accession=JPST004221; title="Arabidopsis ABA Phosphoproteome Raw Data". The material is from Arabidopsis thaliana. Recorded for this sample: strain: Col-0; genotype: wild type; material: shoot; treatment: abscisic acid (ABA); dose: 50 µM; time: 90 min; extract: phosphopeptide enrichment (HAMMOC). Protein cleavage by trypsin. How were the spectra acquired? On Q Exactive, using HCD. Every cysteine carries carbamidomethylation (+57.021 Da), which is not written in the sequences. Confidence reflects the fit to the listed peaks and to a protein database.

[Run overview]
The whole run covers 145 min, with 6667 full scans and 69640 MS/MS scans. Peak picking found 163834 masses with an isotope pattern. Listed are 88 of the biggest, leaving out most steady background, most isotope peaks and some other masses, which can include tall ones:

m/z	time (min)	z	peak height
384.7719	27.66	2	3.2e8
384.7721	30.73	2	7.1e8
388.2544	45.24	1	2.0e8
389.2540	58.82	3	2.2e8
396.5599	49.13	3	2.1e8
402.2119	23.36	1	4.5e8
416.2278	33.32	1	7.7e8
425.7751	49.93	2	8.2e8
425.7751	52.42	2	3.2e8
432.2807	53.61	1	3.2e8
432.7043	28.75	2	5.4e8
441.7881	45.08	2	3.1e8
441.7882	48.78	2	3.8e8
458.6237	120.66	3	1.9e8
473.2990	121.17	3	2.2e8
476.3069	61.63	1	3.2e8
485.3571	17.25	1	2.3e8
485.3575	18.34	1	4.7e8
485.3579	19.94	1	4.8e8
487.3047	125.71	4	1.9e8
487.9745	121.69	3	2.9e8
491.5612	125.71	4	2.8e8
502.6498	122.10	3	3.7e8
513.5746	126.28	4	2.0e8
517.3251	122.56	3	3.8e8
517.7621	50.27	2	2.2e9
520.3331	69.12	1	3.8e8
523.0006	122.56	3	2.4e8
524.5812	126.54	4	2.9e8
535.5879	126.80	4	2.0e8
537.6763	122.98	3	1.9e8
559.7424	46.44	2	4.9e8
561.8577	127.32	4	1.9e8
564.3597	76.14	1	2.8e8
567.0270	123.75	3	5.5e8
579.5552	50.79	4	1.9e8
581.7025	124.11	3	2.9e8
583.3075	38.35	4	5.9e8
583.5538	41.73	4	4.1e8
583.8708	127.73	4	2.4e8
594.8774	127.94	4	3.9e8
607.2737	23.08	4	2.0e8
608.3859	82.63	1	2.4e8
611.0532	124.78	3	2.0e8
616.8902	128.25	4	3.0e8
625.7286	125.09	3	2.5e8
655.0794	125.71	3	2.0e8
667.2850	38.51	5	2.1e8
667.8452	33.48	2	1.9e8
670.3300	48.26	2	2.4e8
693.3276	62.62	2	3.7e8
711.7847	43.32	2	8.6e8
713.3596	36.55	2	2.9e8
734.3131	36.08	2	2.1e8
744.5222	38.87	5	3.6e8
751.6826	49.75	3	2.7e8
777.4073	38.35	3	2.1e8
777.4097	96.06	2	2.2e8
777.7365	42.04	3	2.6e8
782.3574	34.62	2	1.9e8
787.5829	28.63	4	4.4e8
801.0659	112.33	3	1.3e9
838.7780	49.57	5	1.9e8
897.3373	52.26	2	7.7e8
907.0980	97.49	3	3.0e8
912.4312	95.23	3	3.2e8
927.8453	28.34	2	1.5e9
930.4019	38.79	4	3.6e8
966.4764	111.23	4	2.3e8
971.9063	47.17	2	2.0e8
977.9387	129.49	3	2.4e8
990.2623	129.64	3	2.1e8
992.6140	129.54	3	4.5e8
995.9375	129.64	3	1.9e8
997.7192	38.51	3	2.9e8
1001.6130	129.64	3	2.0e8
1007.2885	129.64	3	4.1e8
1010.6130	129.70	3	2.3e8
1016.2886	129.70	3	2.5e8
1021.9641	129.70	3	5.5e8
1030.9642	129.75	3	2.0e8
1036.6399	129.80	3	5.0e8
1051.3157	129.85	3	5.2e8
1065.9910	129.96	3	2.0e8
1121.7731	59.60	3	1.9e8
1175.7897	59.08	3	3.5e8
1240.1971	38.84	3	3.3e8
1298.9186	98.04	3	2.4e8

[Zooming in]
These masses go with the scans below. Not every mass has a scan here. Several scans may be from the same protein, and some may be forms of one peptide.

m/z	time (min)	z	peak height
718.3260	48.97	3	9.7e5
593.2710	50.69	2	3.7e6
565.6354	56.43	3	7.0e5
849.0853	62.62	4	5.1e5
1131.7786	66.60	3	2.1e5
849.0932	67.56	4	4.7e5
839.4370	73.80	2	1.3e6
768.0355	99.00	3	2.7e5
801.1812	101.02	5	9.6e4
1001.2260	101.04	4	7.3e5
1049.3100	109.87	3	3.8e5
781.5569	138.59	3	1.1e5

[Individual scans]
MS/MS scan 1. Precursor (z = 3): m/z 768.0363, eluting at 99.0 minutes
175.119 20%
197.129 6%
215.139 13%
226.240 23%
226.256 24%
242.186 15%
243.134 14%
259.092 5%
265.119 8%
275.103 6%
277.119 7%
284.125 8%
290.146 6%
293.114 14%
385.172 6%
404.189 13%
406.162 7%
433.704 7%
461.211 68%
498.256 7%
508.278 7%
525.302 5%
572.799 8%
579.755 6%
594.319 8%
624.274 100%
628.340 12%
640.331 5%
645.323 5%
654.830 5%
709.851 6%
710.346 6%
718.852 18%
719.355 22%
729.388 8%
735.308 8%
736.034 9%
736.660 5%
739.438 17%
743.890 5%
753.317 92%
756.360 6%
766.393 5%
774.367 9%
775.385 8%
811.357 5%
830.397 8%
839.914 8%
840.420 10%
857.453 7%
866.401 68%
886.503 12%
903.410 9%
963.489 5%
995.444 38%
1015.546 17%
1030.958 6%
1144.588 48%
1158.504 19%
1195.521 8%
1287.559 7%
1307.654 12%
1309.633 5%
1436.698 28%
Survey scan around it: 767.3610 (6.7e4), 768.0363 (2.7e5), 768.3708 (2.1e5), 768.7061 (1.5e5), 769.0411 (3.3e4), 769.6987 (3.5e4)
Best candidate: KLPGETIFEEYELEYGNDR (99%)
Protein: Adenine phosphoribosyltransferase 3 (APT3, Q9SUW2)
Annotated peaks: 175.119 y1 | 197.129 internal TI-H2O | 215.139 internal TI | 242.186 b2 | 243.134 internal EL | 259.092 internal EE | 265.119 internal EY-CO | 275.103 internal EY-H2O | 277.119 internal FE | 284.125 internal PGE | 290.146 y2 | 293.114 internal EY | 385.172 internal PGET | 404.189 y3 | 406.162 internal FEE | 433.704 y7++ | 461.211 y4 | 498.256 internal PGETI | 508.278 b9++ | 525.302 b5 | 572.799 b10++ | 579.755 y9++ | 624.274 y5 | 645.323 b11-H2O++ | 709.851 b12-H2O++ | 710.346 b12-H2O++ isotope | 718.852 b12++ | 719.355 b12++ isotope | 735.308 y6-H2O | 739.438 b7 | 753.317 y6 | 766.393 b13-H2O++ | 839.914 b14++ | 840.420 b14++ isotope | 866.401 y7 | 886.503 b8 | 995.444 y8 | 1015.546 b9 | 1030.958 y17++ | 1144.588 b10 | 1158.504 y9 | 1287.559 y10 | 1307.654 b11 | 1436.698 b12

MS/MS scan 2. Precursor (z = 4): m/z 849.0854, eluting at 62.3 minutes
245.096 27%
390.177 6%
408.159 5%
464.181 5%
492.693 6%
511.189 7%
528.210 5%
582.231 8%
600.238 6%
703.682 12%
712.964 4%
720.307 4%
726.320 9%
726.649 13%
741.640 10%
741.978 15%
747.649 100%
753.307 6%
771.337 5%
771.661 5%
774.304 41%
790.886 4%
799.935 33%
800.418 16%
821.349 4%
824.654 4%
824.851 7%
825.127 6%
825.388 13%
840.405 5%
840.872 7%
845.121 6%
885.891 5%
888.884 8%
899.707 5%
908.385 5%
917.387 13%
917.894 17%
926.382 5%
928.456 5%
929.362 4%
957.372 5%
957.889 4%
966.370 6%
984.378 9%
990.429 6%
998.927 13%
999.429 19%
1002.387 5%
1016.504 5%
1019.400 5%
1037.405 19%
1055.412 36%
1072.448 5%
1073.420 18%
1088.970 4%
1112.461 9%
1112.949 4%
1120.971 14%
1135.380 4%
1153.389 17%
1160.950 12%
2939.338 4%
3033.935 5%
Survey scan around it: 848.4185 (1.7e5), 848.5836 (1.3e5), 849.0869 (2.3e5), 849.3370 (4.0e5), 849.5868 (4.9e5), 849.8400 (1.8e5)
Best candidate: EGGGGGGGAGSGS(ph)GGAPM(ox)YGGGMVTTM(ox)GHQFSHHFS (35%); or EGGGGGGGAGS(ph)GSGGAPM(ox)YGGGMVTTM(ox)GHQFSHHFS (15%); or EGGGGGGGAGS(ph)GSGGAPM(ox)YGGGM(ox)VTTMGHQFSHHFS (10%)
Protein: Nuclear transcription factor Y subunit B-3 (NFYB3, O23310), if the peptide is right
Annotated peaks (first sequence): 390.177 y3 | 408.159 internal PM(ox)Y | 511.189 b8-H2O | 582.231 b9-H2O | 600.238 b9 | 747.649 y20+++ | 888.884 y16++ | 908.385 y17-H2O++ | 917.387 y17++ | 917.894 y17++ isotope | 984.378 b15-H3PO4 | 998.927 y18++ | 999.429 y18++ isotope | 1055.412 b16-H3PO4 | 1072.448 y19++ | 1088.970 y20-CH4SO++ | 1112.461 y20-NH3++ | 1120.971 y20++ | 1135.380 b16-H2O | 1153.389 b16

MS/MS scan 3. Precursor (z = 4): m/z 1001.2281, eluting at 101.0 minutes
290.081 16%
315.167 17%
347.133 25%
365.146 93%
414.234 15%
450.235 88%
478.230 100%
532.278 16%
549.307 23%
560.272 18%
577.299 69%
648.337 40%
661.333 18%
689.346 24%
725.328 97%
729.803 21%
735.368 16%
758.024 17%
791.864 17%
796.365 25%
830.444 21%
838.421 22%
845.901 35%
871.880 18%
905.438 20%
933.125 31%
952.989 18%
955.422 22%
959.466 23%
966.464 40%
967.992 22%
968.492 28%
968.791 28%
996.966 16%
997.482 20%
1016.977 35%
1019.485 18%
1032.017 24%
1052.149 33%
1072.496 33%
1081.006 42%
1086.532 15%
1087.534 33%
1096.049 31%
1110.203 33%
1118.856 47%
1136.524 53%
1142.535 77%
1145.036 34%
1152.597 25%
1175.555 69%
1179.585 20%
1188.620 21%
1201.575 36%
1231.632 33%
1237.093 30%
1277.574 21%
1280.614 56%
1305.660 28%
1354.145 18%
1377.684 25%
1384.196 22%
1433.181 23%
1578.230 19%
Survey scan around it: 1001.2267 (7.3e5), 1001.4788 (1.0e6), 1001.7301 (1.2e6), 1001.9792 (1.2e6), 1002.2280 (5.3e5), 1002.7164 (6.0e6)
Best candidate: YSNIVASICEGTFSALQQDQVVANEKEDS(ph)QGHIKR (99%)
Protein: Sister chromatid cohesion protein PDS5 homolog C (PDS5C, Q8GUP3)
Annotated peaks: 290.081 internal CE | 315.167 internal SNI | 347.133 b3-H2O | 365.146 b3 | 414.234 internal SNIV | 450.235 a4 | 478.230 b4 | 549.307 a5 | 560.272 b5-NH3 | 577.299 b5 | 648.337 b6 | 735.368 b7 | 796.365 y13++ | 830.444 b8-H2O | 845.901 y14++ | 905.438 y7 | 959.466 y16++ | 967.992 y17-H3PO4++ | 968.492 y17-H3PO4++ isotope | 996.966 parent-NH3++++ | 1016.977 y17++ | 1032.017 y18-H3PO4++ | 1052.149 y27+++ | 1072.496 y18-NH3++ | 1081.006 y18++ | 1096.049 y19-H3PO4++ | 1118.856 y29+++ | 1136.524 y19-NH3++ | 1142.535 y30+++ | 1145.036 y19++ | 1152.597 y20-H3PO4++ | 1175.555 y31+++ | 1201.575 y20++ | 1231.632 y22-H3PO4++ | 1237.093 y21++ | 1280.614 y22++ | 1354.145 y23++ | 1384.196 y25-H3PO4++ | 1433.181 y25++

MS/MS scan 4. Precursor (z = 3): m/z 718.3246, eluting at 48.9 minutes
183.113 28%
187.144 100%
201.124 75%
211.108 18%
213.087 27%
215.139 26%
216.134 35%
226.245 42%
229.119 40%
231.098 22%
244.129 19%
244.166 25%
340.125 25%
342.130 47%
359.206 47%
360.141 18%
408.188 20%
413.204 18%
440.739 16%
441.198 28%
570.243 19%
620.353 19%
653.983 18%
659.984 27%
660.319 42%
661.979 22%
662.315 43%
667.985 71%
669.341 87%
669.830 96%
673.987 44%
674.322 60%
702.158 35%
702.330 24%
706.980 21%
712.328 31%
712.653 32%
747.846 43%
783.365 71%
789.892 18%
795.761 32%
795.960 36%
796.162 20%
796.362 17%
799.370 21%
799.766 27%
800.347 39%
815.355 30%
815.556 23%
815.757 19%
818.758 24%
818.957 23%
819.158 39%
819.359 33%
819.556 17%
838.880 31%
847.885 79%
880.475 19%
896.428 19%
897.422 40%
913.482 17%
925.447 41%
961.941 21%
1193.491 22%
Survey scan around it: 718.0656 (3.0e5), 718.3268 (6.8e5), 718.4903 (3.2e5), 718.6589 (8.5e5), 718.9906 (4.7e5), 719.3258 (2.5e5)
Best candidate: ETEVEAAEIST(ph)PERTDAPK (45%); or ETEVEAAEIS(ph)TPERTDAPK (40%)
Protein: a variant or close relative of Sister chromatid cohesion protein PDS5 homolog C (PDS5C, Q8GUP3)
Annotated peaks (first sequence): 213.087 b2-H2O | 231.098 b2 | 244.166 y2 | 342.130 b3-H2O | 360.141 b3 | 413.204 y4-NH3 | 441.198 b4-H2O | 570.243 b5-H2O | 712.328 y12++ | 712.653 parent-NH3+++ | 747.846 y13++ | 783.365 y14++ | 838.880 y15-H2O++ | 847.885 y15++ | 897.422 y16++ | 913.482 y8 | 961.941 y17++

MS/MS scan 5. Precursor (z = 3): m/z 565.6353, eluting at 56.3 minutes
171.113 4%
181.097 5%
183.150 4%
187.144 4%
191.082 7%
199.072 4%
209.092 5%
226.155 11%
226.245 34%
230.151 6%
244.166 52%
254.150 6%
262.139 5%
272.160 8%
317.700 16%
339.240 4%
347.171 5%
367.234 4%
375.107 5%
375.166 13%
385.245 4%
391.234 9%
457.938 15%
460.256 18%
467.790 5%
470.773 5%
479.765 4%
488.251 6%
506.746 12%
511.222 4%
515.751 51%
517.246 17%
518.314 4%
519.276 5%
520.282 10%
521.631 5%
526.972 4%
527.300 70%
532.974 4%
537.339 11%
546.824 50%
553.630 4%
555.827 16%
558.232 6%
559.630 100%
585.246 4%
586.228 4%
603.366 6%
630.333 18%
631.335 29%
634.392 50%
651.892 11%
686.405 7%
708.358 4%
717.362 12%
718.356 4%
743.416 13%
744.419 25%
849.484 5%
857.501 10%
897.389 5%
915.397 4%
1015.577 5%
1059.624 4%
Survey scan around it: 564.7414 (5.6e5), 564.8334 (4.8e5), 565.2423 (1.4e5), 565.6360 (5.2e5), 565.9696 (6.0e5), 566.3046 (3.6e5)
Best candidate: QPS(ph)PIGTATKPPPVPK (99%)
Protein: At2g27140 (At2g27140, Q9ZVC6)
Annotated peaks: 209.092 b2-NH3 | 226.155 y2-H2O | 230.151 internal TK | 244.166 y2 | 317.700 y6++ | 375.107 b3-H2O | 391.234 internal PPPV | 467.790 y9++ | 518.314 y10++ | 532.974 parent-H3PO4+++ | 537.339 y5 | 546.824 y11++ | 559.630 parent-H2O+++ | 585.246 b5-H2O | 586.228 b5-NH3 | 603.366 y12++ | 634.392 y6 | 651.892 y13++ | 686.405 y14-H3PO4++ | 717.362 b14-H2O++ | 915.397 b9-H2O
Probable co-eluting peptide: LGTLLINNNR [z=2] - 171.113 b2 | 272.160 b3 | 385.245 b4 | 517.246 y4 | 630.333 y5 | 743.416 y6

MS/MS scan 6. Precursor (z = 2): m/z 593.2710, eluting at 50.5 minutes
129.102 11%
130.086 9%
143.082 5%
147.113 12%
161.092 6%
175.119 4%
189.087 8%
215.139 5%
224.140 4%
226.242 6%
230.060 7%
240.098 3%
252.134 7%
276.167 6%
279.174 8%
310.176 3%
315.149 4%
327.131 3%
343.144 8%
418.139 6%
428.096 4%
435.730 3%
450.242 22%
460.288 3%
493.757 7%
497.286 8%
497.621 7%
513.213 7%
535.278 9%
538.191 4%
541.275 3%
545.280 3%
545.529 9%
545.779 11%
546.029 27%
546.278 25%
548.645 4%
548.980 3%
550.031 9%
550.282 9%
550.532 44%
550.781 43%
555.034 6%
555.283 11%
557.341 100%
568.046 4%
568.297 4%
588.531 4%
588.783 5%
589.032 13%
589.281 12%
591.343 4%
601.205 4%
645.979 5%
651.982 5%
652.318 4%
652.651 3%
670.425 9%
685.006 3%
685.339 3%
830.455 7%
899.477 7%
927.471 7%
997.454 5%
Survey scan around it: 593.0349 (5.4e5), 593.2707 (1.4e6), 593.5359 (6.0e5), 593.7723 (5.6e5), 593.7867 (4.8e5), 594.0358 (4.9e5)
Best candidate: TSS(ph)CIPAITR (99%)
Protein: DUF1677 family protein (DUF1677) (AXX17_At1g74600, A0A178WAP4)
Annotated peaks: 161.092 a2 | 175.119 y1 | 189.087 b2 | 276.167 y2 | 279.174 y5++ | 418.139 b4-H3PO4 | 450.242 y8-H3PO4++ | 460.288 y4 | 493.757 y9-H3PO4++ | 557.341 y5 | 670.425 y6 | 830.455 y7 | 899.477 y8-H3PO4 | 997.454 y8

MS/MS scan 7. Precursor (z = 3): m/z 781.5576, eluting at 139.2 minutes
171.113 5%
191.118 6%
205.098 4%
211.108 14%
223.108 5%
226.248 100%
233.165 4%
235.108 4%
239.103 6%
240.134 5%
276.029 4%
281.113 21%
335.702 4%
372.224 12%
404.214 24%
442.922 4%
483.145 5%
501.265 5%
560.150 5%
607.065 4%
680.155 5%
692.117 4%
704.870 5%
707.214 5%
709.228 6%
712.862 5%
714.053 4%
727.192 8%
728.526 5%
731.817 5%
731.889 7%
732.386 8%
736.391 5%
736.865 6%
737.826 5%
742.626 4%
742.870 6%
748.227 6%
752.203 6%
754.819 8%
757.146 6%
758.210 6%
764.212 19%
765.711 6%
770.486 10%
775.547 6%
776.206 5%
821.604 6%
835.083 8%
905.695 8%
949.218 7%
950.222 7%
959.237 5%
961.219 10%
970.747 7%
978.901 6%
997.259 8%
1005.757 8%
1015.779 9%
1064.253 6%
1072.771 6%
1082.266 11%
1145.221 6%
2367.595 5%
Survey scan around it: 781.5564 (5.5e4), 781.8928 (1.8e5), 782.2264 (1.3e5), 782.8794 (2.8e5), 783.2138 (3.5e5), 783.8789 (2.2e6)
Best candidate: unassigned

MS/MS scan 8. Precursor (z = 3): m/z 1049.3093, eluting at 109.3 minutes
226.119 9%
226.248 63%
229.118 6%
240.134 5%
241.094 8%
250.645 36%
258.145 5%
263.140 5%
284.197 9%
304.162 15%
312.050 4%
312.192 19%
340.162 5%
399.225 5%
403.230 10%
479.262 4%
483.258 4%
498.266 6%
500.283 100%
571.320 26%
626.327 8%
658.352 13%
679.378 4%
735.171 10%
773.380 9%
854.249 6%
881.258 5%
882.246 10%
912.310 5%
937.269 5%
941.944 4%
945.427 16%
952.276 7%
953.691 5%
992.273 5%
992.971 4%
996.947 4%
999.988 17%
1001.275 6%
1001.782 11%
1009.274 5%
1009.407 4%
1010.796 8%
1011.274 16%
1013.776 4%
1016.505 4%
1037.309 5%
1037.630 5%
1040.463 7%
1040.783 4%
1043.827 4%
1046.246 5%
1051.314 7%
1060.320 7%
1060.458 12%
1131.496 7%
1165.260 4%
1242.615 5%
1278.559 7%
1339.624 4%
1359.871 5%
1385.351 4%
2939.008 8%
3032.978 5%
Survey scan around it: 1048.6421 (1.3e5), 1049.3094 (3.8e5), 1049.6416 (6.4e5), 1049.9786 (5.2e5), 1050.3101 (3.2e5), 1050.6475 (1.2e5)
Best candidate: unassigned

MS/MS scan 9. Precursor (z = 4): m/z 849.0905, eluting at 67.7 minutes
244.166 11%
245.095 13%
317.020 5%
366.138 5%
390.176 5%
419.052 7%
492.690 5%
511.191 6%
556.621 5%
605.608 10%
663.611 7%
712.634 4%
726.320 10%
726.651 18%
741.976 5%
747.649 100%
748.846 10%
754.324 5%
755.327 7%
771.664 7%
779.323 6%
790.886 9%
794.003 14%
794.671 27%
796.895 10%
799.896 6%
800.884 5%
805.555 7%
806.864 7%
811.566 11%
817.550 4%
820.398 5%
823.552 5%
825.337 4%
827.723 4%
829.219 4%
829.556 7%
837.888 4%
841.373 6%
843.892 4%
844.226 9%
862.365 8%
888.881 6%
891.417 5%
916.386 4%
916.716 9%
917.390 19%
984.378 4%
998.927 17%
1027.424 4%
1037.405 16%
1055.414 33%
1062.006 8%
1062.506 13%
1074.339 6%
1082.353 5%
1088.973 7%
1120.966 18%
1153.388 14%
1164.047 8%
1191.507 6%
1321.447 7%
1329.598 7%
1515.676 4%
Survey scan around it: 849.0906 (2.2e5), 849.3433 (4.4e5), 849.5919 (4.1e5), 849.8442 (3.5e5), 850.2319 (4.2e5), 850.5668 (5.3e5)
Best candidate: EGGGGGGGAGS(ph)GSGGAPM(ox)YGGGM(ox)VTTMGHQFSHHFS (25%); or EGGGGGGGAGSGS(ph)GGAPM(ox)YGGGM(ox)VTTMGHQFSHHFS (25%); or EGGGGGGGAGS(ph)GSGGAPM(ox)YGGGMVTTM(ox)GHQFSHHFS (5%)
Protein: Nuclear transcription factor Y subunit B-3 (NFYB3, O23310), if the peptide is right
Annotated peaks (first sequence): 390.176 y3 | 511.191 b8-H2O | 747.649 y20+++ | 888.881 y16++ | 917.390 y17++ | 984.378 b15-H3PO4 | 998.927 y18++ | 1055.414 b16-H3PO4 | 1082.353 b15 | 1088.973 y20-CH4SO++ | 1120.966 y20++ | 1153.388 b16 | 1515.676 y13

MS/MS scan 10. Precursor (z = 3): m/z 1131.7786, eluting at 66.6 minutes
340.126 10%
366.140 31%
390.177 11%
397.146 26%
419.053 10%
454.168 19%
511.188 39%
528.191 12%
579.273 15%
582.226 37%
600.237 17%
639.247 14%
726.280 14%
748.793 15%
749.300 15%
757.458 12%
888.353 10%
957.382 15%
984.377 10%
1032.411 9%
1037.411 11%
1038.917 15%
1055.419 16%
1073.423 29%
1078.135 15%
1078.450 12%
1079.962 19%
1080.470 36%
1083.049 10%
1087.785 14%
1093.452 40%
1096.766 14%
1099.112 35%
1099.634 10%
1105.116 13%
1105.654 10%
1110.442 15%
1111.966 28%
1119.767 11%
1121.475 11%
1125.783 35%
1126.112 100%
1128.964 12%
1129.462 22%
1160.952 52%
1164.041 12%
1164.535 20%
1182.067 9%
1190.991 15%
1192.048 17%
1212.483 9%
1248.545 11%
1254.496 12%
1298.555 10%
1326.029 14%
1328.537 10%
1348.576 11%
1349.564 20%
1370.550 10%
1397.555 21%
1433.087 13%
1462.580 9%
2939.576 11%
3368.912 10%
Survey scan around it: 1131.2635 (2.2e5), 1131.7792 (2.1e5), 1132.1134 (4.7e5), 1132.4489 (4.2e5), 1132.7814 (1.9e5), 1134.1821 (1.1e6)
Best candidate: EGGGGGGGAGSGSGGAPM(ox)YGGGM(ox)VTT(ph)MGHQFSHHFS (30%); or EGGGGGGGAGSGSGGAPM(ox)YGGGM(ox)VT(ph)TMGHQFSHHFS (15%); or EGGGGGGGAGSGSGGAPM(ox)YGGGM(ox)VTTMGHQFS(ph)HHFS (10%)
Protein: Nuclear transcription factor Y subunit B-3 (NFYB3, O23310), if the peptide is right
Annotated peaks (first sequence): 340.126 b5-H2O | 390.177 y3 | 397.146 b6-H2O | 454.168 b7-H2O | 511.188 b8-H2O | 582.226 b9-H2O | 600.237 b9 | 639.247 b10-H2O | 726.280 b11-H2O | 748.793 y12++ | 749.300 y12++ isotope | 888.353 b13 | 957.382 y17++ | 984.377 b15-H2O | 1038.917 y18++ | 1055.419 b16-H2O | 1073.423 b16 | 1099.112 parent-H3PO4+++ | 1110.442 parent-CH4SO+++ | 1111.966 y20-H3PO4++ | 1125.783 parent-H2O+++ | 1126.112 parent-NH3+++ | 1128.964 y20-CH4SO++ | 1129.462 y20-CH4SO++ isotope | 1160.952 y20++ | 1348.576 y27-H3PO4++ | 1397.555 y27++ | 1433.087 y28++ | 1462.580 b19-H2O

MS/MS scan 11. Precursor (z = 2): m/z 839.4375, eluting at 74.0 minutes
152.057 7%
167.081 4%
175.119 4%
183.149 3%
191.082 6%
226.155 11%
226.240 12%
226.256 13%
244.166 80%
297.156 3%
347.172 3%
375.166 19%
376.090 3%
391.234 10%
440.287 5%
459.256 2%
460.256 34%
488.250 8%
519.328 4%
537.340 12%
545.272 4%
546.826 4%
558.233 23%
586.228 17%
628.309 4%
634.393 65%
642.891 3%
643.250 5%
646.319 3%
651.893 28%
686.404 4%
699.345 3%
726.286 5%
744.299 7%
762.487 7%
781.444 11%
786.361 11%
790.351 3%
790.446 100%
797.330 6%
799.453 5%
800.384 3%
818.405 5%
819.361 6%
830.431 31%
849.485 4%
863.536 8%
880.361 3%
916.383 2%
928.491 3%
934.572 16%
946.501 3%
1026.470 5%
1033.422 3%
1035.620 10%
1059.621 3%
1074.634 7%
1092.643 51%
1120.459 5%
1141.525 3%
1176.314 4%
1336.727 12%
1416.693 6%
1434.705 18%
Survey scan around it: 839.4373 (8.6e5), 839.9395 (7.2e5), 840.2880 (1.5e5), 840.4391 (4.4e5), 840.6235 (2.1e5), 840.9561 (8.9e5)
Against scan 5, this peptide measures about 17.02 Da lighter. The peaks in common include that scan's y2, y5, y6, y11++ and y13++.
Best candidate: (pyro)-QPS(ph)PIGTATKPPPVPK (99%)
Protein: At2g27140 (At2g27140, Q9ZVC6)
Annotated peaks: 191.082 b2-H2O | 226.155 y2-H2O | 244.166 y2 | 375.166 b4-H3PO4 | 376.090 b3 | 391.234 internal PPPV | 440.287 y4 | 488.250 b5-H3PO4 | 537.340 y5 | 545.272 b6-H3PO4 | 546.826 y11++ | 558.233 a5 | 586.228 b5 | 634.393 y6 | 642.891 y13-H2O++ | 643.250 b6 | 646.319 b7-H3PO4 | 651.893 y13++ | 686.404 y14-H3PO4++ | 726.286 b7-H2O | 744.299 b7 | 762.487 y7 | 790.446 parent-H3PO4++ | 797.330 b8-H2O | 818.405 b9-H3PO4 | 830.431 parent-H2O++ | 863.536 y8 | 916.383 b9 | 934.572 y9 | 946.501 b10-H3PO4 | 1026.470 b10-H2O | 1035.620 y10 | 1074.634 y11-H2O | 1092.643 y11 | 1141.525 b11 | 1336.727 b14-H3PO4 | 1416.693 b14-H2O | 1434.705 b14

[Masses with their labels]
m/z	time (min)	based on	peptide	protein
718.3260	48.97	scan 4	ETEVEAAEIST(ph)PERTDAPK (site uncertain)	a variant or close relative of PDS5C
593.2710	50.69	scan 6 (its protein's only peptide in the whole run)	TSS(ph)CIPAITR	DUF1677 family protein (DUF1677) (A0A178WAP4) (rests on one peptide)
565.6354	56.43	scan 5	QPS(ph)PIGTATKPPPVPK	At2g27140 (Q9ZVC6)
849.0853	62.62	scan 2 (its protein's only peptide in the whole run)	EGGGGGGGAGSGS(ph)GGAPM(ox)YGGGMVTTM(ox)GHQFSHHFS (only a guess)	NFYB3, if the peptide is right (rests on one peptide)
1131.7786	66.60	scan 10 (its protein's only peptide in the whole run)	EGGGGGGGAGSGSGGAPM(ox)YGGGM(ox)VTT(ph)MGHQFSHHFS (only a guess)	NFYB3, if the peptide is right (rests on one peptide)
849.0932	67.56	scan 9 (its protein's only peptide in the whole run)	EGGGGGGGAGS(ph)GSGGAPM(ox)YGGGM(ox)VTTMGHQFSHHFS (only a guess)	NFYB3, if the peptide is right (rests on one peptide)
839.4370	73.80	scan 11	(pyro)-QPS(ph)PIGTATKPPPVPK	At2g27140 (Q9ZVC6)
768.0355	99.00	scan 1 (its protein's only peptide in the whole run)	KLPGETIFEEYELEYGNDR	APT3 (rests on one peptide)
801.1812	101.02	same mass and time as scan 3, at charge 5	YSNIVASICEGTFSALQQDQVVANEKEDS(ph)QGHIKR	PDS5C
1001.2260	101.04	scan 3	YSNIVASICEGTFSALQQDQVVANEKEDS(ph)QGHIKR	PDS5C
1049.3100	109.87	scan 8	unlabelled	-
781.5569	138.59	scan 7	unlabelled	-

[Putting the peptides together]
- Scans 3 and 4: 2 peptides of Sister chromatid cohesion protein PDS5 homolog C (PDS5C, Q8GUP3) or of its close relatives.